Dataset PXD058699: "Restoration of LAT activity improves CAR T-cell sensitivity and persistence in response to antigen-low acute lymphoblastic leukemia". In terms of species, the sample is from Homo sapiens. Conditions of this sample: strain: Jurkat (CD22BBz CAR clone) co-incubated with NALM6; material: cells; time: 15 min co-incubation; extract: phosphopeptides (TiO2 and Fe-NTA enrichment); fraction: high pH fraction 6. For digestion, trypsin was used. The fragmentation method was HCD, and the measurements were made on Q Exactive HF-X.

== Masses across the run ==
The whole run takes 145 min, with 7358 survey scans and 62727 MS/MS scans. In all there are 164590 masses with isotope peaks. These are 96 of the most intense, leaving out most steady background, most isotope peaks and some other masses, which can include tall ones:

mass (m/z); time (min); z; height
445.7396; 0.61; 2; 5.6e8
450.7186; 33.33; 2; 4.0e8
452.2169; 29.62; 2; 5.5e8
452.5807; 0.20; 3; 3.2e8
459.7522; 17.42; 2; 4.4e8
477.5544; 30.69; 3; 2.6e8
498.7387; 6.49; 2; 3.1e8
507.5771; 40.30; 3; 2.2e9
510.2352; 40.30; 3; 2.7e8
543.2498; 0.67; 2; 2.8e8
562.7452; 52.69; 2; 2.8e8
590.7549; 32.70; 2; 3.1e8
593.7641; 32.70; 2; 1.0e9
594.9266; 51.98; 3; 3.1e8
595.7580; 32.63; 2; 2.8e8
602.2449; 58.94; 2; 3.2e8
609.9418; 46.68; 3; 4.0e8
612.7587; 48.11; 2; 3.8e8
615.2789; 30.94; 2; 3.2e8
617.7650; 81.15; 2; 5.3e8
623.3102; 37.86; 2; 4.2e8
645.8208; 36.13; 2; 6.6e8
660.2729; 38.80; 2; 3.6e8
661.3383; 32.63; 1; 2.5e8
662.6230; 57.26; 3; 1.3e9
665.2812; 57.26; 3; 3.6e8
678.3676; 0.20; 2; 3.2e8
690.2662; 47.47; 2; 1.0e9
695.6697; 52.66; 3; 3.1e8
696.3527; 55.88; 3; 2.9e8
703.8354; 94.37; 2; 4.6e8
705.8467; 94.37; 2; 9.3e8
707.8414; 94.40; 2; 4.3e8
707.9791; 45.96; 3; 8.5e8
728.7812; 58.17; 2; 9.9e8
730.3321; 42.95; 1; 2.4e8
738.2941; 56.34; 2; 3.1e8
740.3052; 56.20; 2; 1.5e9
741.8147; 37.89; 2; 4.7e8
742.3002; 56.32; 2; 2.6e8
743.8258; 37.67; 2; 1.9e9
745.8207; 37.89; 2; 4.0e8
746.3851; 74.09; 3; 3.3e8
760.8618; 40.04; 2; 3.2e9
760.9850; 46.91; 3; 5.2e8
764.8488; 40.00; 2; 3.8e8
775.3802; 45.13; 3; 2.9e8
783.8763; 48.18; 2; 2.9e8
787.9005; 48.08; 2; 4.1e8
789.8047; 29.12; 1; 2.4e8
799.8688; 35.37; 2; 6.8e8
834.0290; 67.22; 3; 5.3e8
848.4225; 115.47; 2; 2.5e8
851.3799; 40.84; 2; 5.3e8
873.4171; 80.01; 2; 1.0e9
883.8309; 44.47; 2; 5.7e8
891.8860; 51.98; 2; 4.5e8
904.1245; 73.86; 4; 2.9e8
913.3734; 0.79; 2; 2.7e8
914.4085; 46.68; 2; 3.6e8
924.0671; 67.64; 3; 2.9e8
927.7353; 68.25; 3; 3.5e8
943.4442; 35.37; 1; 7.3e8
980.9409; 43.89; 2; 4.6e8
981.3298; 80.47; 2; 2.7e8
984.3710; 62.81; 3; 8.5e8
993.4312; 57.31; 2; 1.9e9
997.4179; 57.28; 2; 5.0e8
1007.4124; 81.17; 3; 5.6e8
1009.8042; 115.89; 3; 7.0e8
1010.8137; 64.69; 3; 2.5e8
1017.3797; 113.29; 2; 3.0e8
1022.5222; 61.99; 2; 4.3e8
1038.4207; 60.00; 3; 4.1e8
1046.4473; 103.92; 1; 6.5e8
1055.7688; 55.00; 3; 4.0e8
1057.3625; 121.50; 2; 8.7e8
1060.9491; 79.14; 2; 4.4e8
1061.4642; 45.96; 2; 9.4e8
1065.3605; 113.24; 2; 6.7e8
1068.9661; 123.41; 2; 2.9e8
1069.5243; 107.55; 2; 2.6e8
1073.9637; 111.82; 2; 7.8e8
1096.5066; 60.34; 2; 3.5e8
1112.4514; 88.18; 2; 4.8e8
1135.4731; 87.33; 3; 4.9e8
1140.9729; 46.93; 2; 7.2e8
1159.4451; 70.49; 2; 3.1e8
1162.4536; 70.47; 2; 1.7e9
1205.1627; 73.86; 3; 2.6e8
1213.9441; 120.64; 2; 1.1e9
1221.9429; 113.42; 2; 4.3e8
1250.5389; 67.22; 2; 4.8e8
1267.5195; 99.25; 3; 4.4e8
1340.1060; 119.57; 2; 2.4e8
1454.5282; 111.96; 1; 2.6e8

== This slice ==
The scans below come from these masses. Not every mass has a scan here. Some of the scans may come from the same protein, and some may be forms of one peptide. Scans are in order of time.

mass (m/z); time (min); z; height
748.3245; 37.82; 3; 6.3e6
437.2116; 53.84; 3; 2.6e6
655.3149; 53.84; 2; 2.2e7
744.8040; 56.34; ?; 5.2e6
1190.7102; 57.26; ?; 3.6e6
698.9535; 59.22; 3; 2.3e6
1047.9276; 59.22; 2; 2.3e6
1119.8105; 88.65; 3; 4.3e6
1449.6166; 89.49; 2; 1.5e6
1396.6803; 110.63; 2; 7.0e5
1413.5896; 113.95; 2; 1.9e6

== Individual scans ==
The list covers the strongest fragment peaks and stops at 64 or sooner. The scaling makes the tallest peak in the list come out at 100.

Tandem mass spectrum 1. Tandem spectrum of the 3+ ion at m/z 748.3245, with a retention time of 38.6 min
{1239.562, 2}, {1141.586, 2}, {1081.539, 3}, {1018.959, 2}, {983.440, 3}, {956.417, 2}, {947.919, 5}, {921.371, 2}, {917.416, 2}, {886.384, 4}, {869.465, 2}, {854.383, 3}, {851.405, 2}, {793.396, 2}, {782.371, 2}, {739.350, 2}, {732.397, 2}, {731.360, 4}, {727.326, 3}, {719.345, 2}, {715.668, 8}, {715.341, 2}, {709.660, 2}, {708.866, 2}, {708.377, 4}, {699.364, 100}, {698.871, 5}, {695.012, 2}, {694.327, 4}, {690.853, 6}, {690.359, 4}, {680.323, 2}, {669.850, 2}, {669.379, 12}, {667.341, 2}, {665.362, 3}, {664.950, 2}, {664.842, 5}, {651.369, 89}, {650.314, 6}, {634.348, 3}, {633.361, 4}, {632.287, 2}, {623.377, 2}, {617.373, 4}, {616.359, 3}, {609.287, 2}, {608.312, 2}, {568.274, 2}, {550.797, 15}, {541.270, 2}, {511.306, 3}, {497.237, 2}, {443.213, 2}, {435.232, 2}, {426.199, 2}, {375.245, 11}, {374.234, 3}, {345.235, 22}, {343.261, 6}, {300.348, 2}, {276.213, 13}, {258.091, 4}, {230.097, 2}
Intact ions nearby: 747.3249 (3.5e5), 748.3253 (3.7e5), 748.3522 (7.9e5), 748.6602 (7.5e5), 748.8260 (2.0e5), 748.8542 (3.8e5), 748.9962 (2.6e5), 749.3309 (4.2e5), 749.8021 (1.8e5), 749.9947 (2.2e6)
Peak annotations: [(375.245, "y3 +PPR(+6)"), (617.373, "y5 +LE"), (732.397, "y6 +D"), (869.465, "y7 +H"), (435.232, "y7^2"), (1081.539, "y9 +PD"), (541.270, "y9^2"), (886.384, "y15^2"), (854.383, "y15-64^2"), (956.417, "y17-98^2"), (374.234, "b4-98"), (917.416, "b9-98"), (715.668, "precursor-98^3")]
Possible peptides:
  K(+4)TAS(ph)PEDSDM(ox)PDHDLEPPR(+6) | moderate

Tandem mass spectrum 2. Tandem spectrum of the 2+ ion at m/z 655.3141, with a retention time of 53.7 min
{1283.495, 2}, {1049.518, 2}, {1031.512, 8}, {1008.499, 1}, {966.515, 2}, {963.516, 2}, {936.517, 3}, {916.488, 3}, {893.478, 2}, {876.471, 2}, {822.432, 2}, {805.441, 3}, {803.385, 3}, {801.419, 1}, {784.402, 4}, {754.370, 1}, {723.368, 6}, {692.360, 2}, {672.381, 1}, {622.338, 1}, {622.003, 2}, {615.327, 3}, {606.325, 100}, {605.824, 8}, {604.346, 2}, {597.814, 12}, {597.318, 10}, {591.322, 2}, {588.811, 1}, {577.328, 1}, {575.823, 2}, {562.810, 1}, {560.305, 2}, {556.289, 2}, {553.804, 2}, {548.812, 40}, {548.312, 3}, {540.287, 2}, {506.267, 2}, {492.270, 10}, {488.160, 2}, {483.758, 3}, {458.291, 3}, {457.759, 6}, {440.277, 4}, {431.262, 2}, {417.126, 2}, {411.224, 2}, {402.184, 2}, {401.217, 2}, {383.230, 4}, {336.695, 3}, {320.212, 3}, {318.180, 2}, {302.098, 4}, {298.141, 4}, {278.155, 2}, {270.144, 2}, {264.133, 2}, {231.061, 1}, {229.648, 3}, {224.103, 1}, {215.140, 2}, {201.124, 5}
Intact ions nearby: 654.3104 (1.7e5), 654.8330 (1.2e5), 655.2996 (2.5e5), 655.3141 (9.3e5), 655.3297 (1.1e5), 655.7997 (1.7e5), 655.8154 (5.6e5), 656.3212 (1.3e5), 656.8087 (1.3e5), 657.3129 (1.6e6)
Peak annotations: [(458.291, "y3 +R(+6)DR(+6)"), (672.381, "y5 +VD"), (336.695, "y5^2"), (801.419, "y6 +E"), (401.217, "y6^2"), (457.759, "y7^2 +L"), (278.155, "y2-18"), (440.277, "y3-18"), (556.289, "y4-17"), (784.402, "y6-17"), (492.270, "y8-98^2"), (548.812, "y9-98^2"), (298.141, "b3-98"), (411.224, "b4-98"), (754.370, "b7-98"), (916.488, "b8-98"), (1031.512, "b9-98"), (201.124, "a2"), (606.325, "precursor-98^2"), (506.267, "internal EVDR(+6)")]
Possible peptides:
  DLS(ph)LEVDR(+6)DR(+6) | very high

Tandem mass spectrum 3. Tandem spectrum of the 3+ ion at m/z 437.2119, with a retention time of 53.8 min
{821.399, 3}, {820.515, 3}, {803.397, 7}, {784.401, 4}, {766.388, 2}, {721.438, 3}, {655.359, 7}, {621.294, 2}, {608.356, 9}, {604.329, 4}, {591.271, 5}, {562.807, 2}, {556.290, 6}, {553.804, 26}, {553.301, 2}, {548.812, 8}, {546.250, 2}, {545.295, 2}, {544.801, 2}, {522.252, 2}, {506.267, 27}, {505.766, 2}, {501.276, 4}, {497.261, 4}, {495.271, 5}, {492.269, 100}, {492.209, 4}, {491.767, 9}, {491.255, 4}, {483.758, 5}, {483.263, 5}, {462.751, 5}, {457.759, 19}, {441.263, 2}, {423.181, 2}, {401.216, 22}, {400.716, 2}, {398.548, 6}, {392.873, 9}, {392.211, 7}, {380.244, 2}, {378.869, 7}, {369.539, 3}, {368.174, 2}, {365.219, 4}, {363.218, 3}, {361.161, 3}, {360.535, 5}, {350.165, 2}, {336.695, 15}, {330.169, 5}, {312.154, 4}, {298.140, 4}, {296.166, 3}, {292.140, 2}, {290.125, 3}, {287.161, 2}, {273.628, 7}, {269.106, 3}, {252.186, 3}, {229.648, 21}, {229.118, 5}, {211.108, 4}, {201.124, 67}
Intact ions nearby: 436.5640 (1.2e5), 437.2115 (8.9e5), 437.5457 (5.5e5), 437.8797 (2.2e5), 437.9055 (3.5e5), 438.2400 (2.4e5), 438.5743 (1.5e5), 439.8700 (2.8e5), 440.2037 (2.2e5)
Same neutral mass as scan 2, in a different charge state and at about the same time. Recurring here: scan 2's y5^2, y6^2 and y7^2.
Peak annotations: [(296.166, "y2 +DR(+6)"), (229.648, "y3^2 +R(+6)"), (287.161, "y4^2 +D"), (336.695, "y5^2 +V"), (401.216, "y6^2 +E"), (457.759, "y7^2 +L"), (229.118, "b2 +DL"), (441.263, "y3-17"), (556.290, "y4-17"), (655.359, "y5-17"), (784.401, "y6-17"), (392.211, "y6-18^2"), (492.269, "y8-98^2"), (548.812, "y9-98^2"), (211.108, "b2-18"), (298.140, "b3-98"), (201.124, "a2"), (506.267, "internal EVDR(+6)")]
Possible peptides:
  DLS(ph)LEVDR(+6)DR(+6) | very high

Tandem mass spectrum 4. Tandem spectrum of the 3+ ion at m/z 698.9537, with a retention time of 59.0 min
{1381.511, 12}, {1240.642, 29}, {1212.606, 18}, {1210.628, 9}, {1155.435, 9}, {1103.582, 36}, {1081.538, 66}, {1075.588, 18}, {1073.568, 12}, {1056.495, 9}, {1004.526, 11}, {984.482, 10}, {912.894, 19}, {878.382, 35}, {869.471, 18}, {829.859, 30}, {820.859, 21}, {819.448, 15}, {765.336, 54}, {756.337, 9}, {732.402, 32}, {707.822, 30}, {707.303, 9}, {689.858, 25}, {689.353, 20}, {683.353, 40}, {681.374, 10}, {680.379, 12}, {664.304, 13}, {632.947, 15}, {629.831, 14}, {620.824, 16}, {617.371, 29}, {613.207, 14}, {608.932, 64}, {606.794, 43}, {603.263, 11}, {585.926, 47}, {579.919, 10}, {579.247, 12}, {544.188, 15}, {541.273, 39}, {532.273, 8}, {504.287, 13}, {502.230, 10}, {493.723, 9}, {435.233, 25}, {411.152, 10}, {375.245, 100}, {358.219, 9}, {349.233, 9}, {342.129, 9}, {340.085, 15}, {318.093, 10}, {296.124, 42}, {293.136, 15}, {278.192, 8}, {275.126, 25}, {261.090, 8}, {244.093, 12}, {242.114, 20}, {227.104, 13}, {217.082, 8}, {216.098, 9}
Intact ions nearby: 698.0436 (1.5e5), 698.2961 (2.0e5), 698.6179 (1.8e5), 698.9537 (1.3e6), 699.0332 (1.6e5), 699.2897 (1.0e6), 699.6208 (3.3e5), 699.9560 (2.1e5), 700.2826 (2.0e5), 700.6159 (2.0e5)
Peak annotations: [(278.192, "y2 +PR(+6)"), (375.245, "y3 +P"), (504.287, "y4 +E"), (617.371, "y5 +L"), (732.402, "y6 +D"), (435.233, "y7^2 +H"), (984.482, "y8 +D"), (1081.538, "y9 +P"), (541.273, "y9^2"), (606.794, "y10^2 +M"), (664.304, "y11^2 +D"), (707.822, "y12^2 +S"), (765.336, "y13^2 +D"), (829.859, "y14^2 +E"), (878.382, "y15^2 +P"), (585.926, "y15^3"), (358.219, "y3-17"), (532.273, "y9-18^2"), (756.337, "y13-18^2"), (820.859, "y14-18^2"), (912.894, "y16-98^2"), (242.114, "b3-98"), (227.104, "internal PE"), (318.093, "internal DSD"), (342.129, "internal PED"), (544.188, "internal PEDSD"), (707.303, "internal PDHDLE")]
Possible peptides:
  TAS(ph)PEDSDMPDHDLEPPR(+6) | high

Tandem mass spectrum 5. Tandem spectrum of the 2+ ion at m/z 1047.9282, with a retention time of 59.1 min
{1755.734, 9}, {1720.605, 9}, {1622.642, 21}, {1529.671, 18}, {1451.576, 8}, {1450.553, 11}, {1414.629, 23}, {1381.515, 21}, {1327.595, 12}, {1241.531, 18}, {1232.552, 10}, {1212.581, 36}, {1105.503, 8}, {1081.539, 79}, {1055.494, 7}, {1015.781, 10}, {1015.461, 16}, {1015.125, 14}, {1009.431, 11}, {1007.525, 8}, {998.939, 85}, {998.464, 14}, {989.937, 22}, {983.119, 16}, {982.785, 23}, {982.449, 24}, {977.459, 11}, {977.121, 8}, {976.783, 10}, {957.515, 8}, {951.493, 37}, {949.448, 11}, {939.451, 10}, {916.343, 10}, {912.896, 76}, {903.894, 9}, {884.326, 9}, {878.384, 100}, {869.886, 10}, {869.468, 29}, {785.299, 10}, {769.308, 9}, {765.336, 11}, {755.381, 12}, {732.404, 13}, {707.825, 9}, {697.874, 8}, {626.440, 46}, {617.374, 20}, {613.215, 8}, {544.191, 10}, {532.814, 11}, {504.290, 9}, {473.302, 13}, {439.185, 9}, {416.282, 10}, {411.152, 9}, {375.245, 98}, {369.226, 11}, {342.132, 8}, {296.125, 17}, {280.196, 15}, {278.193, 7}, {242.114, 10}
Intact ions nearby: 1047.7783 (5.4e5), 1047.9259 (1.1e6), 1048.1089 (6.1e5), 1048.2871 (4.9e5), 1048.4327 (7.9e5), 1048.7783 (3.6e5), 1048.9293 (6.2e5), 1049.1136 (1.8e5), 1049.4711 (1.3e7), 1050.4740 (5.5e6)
The same neutral mass as scan 4, at another charge and at about the same time. Shared peaks include scan 4's y3, y4, y5, y6, y9, y12^2, y13^2 and y15^2.
Peak annotations: [(278.193, "y2 +PR(+6)"), (375.245, "y3 +P"), (504.290, "y4 +E"), (617.374, "y5 +L"), (732.404, "y6 +D"), (869.468, "y7 +H"), (1081.539, "y9 +PD"), (1212.581, "y10 +M"), (1327.595, "y11 +D"), (1414.629, "y12 +S"), (707.825, "y12^2"), (1529.671, "y13 +D"), (765.336, "y13^2"), (878.384, "y15^2 +PE"), (1720.605, "b15"), (912.896, "y16-98^2"), (242.114, "b3-98"), (785.299, "b8-98"), (916.343, "b9-98"), (1622.642, "b15-98"), (998.939, "precursor-98^2"), (342.132, "internal PED"), (544.191, "internal PEDSD")]
Possible peptides:
  TAS(ph)PEDSDMPDHDLEPPR(+6) | very high

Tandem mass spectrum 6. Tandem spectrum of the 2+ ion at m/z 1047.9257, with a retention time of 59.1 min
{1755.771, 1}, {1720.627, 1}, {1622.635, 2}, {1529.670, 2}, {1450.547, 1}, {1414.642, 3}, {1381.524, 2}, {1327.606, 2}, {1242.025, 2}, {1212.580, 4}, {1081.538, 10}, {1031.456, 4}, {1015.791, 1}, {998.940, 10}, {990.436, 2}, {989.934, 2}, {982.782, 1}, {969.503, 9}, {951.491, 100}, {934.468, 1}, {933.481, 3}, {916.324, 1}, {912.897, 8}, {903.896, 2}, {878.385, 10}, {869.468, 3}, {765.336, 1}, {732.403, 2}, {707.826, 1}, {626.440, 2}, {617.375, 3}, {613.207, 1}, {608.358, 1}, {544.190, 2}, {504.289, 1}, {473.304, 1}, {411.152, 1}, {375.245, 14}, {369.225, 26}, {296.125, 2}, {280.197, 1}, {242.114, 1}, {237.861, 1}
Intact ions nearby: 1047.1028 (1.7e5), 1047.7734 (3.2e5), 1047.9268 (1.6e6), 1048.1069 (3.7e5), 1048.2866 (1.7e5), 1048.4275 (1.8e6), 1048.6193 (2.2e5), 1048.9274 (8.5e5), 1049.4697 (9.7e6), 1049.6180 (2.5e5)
The same neutral mass as scan 4, at another charge and at about the same time. Shared peaks include that scan's y3, y4, y5, y6, y9, y12^2, y13^2 and y15^2.
Peak annotations: [(375.245, "y3 +PPR(+6)"), (504.289, "y4 +E"), (617.375, "y5 +L"), (732.403, "y6 +D"), (869.468, "y7 +H"), (1081.538, "y9 +PD"), (1212.580, "y10 +M"), (1327.606, "y11 +D"), (1414.642, "y12 +S"), (707.826, "y12^2"), (1529.670, "y13 +D"), (765.336, "y13^2"), (1755.771, "y15 +PE"), (878.385, "y15^2"), (1720.627, "b15"), (912.897, "y16-98^2"), (242.114, "b3-98"), (916.324, "b9-98"), (1622.635, "b15-98"), (998.940, "precursor-98^2"), (544.190, "internal PEDSD")]
Possible peptides:
  TAS(ph)PEDSDMPDHDLEPPR(+6) | very high

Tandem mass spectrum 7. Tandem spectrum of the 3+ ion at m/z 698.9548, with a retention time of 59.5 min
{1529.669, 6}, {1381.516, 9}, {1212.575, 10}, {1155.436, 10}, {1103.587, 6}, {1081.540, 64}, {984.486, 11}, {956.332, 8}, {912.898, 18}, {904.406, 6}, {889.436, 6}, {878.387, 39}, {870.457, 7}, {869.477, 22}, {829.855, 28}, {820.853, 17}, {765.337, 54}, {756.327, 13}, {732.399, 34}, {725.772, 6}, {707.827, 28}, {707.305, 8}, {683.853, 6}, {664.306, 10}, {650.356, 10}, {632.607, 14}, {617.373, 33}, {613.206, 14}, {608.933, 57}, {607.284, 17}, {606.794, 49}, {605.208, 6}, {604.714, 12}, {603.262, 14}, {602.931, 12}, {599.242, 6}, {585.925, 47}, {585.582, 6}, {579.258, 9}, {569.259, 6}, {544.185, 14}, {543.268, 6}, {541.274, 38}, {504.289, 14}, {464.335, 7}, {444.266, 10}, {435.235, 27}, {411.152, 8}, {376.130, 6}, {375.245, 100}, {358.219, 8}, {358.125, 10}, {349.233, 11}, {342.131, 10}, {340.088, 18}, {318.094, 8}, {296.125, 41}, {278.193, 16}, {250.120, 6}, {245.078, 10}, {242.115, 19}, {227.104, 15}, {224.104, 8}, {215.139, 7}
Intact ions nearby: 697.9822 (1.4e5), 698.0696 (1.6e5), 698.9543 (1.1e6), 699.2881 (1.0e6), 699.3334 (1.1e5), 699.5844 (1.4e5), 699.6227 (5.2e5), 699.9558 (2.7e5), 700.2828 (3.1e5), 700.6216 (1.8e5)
The same neutral mass as scan 5, at another charge and at about the same time. The peaks in common include scan 5's y5, y6, y9, y10, y12^2, y13, y13^2 and y15^2.
Peak annotations: [(278.193, "y2 +PR(+6)"), (375.245, "y3 +P"), (504.289, "y4 +E"), (617.373, "y5 +L"), (732.399, "y6 +D"), (435.235, "y7^2 +H"), (984.486, "y8 +D"), (1081.540, "y9 +P"), (541.274, "y9^2"), (1212.575, "y10 +M"), (606.794, "y10^2"), (664.306, "y11^2 +D"), (707.827, "y12^2 +S"), (1529.669, "y13 +D"), (765.337, "y13^2"), (829.855, "y14^2 +E"), (878.387, "y15^2 +P"), (585.925, "y15^3"), (340.088, "b3 +TAS(ph)"), (358.219, "y3-17"), (756.327, "y13-18^2"), (820.853, "y14-18^2"), (912.898, "y16-98^2"), (242.115, "b3-98"), (227.104, "internal PE"), (245.078, "internal ED"), (318.094, "internal DSD"), (342.131, "internal PED"), (707.305, "internal PDHDLE")]
Possible peptides:
  TAS(ph)PEDSDMPDHDLEPPR(+6) | high

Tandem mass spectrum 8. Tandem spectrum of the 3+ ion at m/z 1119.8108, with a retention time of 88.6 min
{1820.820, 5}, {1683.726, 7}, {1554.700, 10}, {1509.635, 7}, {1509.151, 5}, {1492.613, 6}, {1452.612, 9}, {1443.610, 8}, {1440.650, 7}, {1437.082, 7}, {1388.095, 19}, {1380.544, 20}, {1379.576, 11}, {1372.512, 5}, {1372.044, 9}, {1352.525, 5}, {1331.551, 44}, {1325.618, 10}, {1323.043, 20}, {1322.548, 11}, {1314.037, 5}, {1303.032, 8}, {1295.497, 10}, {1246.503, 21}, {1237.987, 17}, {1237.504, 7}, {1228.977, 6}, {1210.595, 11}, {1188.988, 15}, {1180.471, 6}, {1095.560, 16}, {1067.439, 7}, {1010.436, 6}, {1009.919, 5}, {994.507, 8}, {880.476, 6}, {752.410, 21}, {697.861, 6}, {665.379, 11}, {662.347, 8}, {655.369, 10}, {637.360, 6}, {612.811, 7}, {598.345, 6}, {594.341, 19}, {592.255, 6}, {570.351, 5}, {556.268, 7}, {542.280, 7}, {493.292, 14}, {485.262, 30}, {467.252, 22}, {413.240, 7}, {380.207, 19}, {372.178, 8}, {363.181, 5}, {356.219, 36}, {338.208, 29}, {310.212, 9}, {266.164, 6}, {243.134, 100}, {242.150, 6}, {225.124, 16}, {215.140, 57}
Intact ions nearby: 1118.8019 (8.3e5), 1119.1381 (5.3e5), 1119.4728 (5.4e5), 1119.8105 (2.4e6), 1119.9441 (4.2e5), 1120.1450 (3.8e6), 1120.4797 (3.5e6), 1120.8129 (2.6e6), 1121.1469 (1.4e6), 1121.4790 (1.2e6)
Peak annotations: [(266.164, "y2 +DK(+4)"), (380.207, "y3 +N"), (493.292, "y4 +L"), (594.341, "y5 +T"), (665.379, "y6 +A"), (752.410, "y7 +S"), (880.476, "y8 +Q"), (994.507, "y9 +N"), (1095.560, "y10 +T"), (1210.595, "y11 +D"), (1325.618, "y12 +D"), (1440.650, "y13 +D"), (1554.700, "y14 +N"), (1683.726, "y15 +E"), (1237.987, "y21^2"), (1295.497, "y22^2 +D"), (1380.544, "y24^2 +GI"), (1437.082, "y25^2 +L"), (243.134, "b2 +EL"), (356.219, "b3 +L"), (485.262, "b4 +E"), (598.345, "b5 +L"), (655.369, "b6 +G"), (363.181, "y3-17"), (1009.919, "y18-98^2"), (1067.439, "y19-98^2"), (1188.988, "y21-98^2"), (1228.977, "y21-18^2"), (1246.503, "y22-98^2"), (1303.032, "y23-98^2"), (1331.551, "y24-98^2"), (1372.044, "y24-17^2"), (1388.095, "y25-98^2"), (1452.612, "y26-98^2"), (1492.613, "y26-18^2"), (1509.151, "y27-98^2"), (225.124, "b2-18"), (338.208, "b3-18"), (467.252, "b4-18"), (637.360, "b6-18"), (215.140, "a2"), (570.351, "a5"), (413.240, "internal LELG")]
Possible peptides:
  ELLELGIDNEDS(ph)EHENDDDTNQSATLNDK(+4) | very high

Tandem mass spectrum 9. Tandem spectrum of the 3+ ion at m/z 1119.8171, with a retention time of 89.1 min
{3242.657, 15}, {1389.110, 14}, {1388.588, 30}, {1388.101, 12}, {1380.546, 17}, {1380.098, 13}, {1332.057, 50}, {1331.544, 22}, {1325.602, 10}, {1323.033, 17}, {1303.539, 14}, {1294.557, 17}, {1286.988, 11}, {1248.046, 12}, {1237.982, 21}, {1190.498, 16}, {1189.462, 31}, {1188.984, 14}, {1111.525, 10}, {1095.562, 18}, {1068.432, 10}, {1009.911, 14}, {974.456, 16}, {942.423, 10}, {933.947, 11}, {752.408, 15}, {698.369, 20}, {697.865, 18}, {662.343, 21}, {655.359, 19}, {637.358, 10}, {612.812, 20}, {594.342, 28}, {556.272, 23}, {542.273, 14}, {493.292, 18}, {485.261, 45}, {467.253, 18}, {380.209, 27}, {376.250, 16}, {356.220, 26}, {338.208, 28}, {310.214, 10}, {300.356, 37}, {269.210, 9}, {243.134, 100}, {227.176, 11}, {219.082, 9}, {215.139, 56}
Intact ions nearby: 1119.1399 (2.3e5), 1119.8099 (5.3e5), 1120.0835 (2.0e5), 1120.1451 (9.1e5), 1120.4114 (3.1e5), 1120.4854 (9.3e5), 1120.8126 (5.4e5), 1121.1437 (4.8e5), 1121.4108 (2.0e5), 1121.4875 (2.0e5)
The same precursor as scan 8. Shared peaks include that scan's y3, y4, y5, y7, y10, y12, y21^2 and y24^2.
Peak annotations: [(380.209, "y3 +NDK(+4)"), (493.292, "y4 +L"), (594.342, "y5 +T"), (752.408, "y7 +SA"), (1095.562, "y10 +TNQ"), (1325.602, "y12 +DD"), (1237.982, "y21^2"), (1380.546, "y24^2 +GID"), (243.134, "b2 +EL"), (356.220, "b3 +L"), (485.261, "b4 +E"), (655.359, "b6 +LG"), (1188.984, "y21-98^2"), (1286.988, "y22-17^2"), (1331.544, "y24-98^2"), (1388.101, "y25-98^2"), (338.208, "b3-18"), (467.253, "b4-18"), (637.358, "b6-18"), (1190.498, "b21-98^2"), (215.139, "a2"), (227.176, "internal LL"), (1332.057, "y24-98^2+i")]
Possible peptides:
  ELLELGIDNEDS(ph)EHENDDDTNQSATLNDK(+4) | high

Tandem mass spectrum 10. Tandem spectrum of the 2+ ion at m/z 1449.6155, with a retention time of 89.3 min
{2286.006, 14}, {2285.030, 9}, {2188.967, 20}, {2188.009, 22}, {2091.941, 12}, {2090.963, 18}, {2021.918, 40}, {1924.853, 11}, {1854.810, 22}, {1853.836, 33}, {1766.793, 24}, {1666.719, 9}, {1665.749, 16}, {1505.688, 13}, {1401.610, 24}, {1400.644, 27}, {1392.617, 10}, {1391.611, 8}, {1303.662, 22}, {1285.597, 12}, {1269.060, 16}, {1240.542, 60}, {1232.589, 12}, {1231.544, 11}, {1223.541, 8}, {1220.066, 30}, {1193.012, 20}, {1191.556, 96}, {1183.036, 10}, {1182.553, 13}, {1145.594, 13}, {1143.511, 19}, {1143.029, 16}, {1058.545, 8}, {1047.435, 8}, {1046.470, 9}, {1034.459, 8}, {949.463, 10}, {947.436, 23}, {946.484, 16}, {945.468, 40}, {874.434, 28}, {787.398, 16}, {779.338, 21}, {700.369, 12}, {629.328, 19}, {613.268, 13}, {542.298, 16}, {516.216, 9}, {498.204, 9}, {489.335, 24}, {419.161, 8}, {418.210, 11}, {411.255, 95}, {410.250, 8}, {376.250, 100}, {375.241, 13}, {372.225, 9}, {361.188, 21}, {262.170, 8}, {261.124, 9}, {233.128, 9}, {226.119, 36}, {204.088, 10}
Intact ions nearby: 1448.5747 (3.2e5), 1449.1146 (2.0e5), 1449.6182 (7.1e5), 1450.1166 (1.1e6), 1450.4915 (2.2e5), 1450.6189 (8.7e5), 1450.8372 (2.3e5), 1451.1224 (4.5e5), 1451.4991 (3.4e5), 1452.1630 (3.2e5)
Peak annotations: [(411.255, "y3 +PYK(+4)"), (542.298, "y4 +M"), (629.328, "y5 +S"), (700.369, "y6 +A"), (787.398, "y7 +S"), (874.434, "y8 +S"), (945.468, "y9 +A"), (1058.545, "y10 +I"), (1145.594, "y11 +S"), (1303.662, "y13 +AS"), (1665.749, "y16 +C(cam)SD"), (1766.793, "y17 +T"), (1853.836, "y18 +S"), (1924.853, "y19 +A"), (2021.918, "y20 +P"), (1240.542, "y24^2"), (1269.060, "y25^2 +G"), (419.161, "b4"), (516.216, "b5 +P"), (613.268, "b6 +P"), (2090.963, "y21-98"), (2188.009, "y22-98"), (2285.030, "y23-98"), (1143.029, "y23-98^2"), (1191.556, "y24-98^2"), (1231.544, "y24-18^2"), (1220.066, "y25-98^2"), (1285.597, "y26-98^2"), (498.204, "b5-18"), (779.338, "b8-98"), (947.436, "b10-98"), (1034.459, "b11-98"), (1400.644, "precursor-98^2"), (233.128, "internal PY-28"), (261.124, "internal PY")]
Possible peptides:
  TEMGPPPS(ph)PASTC(cam)SDASSIASSASMPYK(+4) | very high

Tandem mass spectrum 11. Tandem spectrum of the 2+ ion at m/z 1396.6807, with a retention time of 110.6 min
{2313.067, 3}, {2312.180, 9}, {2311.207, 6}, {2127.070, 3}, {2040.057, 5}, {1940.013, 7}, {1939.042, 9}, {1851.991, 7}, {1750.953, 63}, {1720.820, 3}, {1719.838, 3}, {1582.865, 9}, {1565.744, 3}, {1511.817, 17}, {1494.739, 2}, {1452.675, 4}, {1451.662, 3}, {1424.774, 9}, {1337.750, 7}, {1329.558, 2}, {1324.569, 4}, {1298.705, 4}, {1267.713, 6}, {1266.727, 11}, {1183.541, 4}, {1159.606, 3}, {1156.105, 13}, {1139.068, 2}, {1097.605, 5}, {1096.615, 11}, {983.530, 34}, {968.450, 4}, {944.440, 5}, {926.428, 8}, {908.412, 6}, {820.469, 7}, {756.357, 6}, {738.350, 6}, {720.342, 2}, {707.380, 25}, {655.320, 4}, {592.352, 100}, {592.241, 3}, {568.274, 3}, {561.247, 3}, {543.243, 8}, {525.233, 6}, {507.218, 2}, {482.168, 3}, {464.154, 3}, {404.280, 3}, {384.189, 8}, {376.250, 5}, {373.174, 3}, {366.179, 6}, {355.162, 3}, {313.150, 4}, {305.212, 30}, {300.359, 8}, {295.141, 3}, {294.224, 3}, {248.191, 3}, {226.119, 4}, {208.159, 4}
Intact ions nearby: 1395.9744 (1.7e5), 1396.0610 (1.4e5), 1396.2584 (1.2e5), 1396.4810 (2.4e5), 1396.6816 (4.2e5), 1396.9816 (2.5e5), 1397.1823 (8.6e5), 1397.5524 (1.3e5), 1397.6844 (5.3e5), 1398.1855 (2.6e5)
Peak annotations: [(294.224, "y2 +LR(+6)"), (592.352, "y5 +PSN"), (707.380, "y6 +D"), (820.469, "y7 +I"), (983.530, "y8 +Y"), (1096.615, "y9 +I"), (1266.727, "y11 +GL"), (1337.750, "y12 +A"), (1424.774, "y13 +S"), (1511.817, "y14 +S"), (1582.865, "y15 +A"), (1750.953, "y17 +PA"), (1851.991, "y18 +T"), (1939.042, "y19 +S"), (2040.057, "y20 +T"), (2127.070, "y21 +S"), (2311.207, "y23 +PS"), (1156.105, "y23^2"), (482.168, "b5"), (313.150, "b4-98"), (384.189, "b5-98"), (464.154, "b5-18"), (568.274, "b7-98"), (756.357, "b9-98"), (944.440, "b11-98"), (1183.541, "b14-98"), (373.174, "internal PSST")]
Possible peptides:
  AAS(ph)TAPSSTSTPAASSAGLIYIDPSNLR(+6) | moderate
  AAST(ph)APSSTSTPAASSAGLIYIDPSNLR(+6) | very low
The doubt is over which residue is modified.

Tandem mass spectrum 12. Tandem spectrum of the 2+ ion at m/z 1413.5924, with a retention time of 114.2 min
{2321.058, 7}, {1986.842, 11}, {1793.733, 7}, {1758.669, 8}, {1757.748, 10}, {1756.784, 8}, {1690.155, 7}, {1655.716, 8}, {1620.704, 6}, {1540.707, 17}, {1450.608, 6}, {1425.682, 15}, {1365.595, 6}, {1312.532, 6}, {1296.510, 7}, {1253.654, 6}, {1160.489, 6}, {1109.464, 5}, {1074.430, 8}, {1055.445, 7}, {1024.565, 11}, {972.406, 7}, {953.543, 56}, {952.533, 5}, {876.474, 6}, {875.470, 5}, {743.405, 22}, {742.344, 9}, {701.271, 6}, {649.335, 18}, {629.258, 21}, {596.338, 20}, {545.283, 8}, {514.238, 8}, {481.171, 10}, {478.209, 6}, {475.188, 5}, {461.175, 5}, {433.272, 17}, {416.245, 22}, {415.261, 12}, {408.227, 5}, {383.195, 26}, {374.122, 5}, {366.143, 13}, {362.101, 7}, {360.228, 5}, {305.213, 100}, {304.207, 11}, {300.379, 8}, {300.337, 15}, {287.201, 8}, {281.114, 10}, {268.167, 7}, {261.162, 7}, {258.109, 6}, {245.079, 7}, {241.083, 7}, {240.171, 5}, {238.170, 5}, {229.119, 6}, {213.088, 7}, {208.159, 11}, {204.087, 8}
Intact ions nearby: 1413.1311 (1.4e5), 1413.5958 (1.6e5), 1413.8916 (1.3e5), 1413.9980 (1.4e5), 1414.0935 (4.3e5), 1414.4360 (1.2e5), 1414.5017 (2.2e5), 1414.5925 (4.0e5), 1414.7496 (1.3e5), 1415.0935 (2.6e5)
Peak annotations: [(208.159, "y2 +GK(+4)"), (305.213, "y3 +P"), (433.272, "y4 +Q"), (596.338, "y5 +Y"), (743.405, "y6 +F"), (953.543, "y8 +PL"), (1024.565, "y9 +A"), (1253.654, "y11 +DN"), (1425.682, "y13 +GD"), (1540.707, "y14 +D"), (1655.716, "y15 +D"), (1756.784, "y16 +T"), (1986.842, "y18 +DD"), (366.143, "b3 +S(ph)VV"), (481.171, "b4 +D"), (287.201, "y3-18"), (415.261, "y4-18"), (416.245, "y4-17"), (268.167, "b3-98"), (383.195, "b4-98"), (514.238, "b5-98"), (629.258, "b6-98"), (742.344, "b7-98"), (972.406, "b9-98"), (229.119, "internal DL"), (261.162, "internal LF"), (362.101, "internal DMD"), (475.188, "internal DMDL"), (649.335, "internal PLFYQ")]
Possible peptides:
  S(ph)VVDMDLDDTDDGDDNAPLFYQPGK(+4) | very high

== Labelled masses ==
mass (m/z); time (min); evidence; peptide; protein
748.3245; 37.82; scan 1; K(+4)TAS(ph)PEDSDM(ox)PDHDLEPPR(+6) (uncertain); UBR5, if the peptide is right
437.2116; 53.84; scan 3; DLS(ph)LEVDR(+6)DR(+6); UBR5
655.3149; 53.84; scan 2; DLS(ph)LEVDR(+6)DR(+6); UBR5
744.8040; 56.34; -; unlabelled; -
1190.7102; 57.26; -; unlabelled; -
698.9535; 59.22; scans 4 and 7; TAS(ph)PEDSDMPDHDLEPPR(+6); UBR5
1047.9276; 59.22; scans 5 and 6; TAS(ph)PEDSDMPDHDLEPPR(+6); UBR5
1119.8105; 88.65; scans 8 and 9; ELLELGIDNEDS(ph)EHENDDDTNQSATLNDK(+4); UBR5
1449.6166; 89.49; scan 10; TEMGPPPS(ph)PASTC(cam)SDASSIASSASMPYK(+4); UBR5
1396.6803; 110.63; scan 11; AAS(ph)TAPSSTSTPAASSAGLIYIDPSNLR(+6) (site uncertain); UBR5
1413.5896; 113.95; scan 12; S(ph)VVDMDLDDTDDGDDNAPLFYQPGK(+4); UBR5

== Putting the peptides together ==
- Scans 2, 3, 4, 5, 6, 7, 8, 9, 10, 11 and 12: 6 peptides of E3 ubiquitin-protein ligase UBR5 (UBR5, O95071). These scans cover residues 605-632, 1306-1323, 1726-1753, 1979-2007, 2239-2248 and 2486-2510 of its 2799 residues. Scan 1 may belong here too.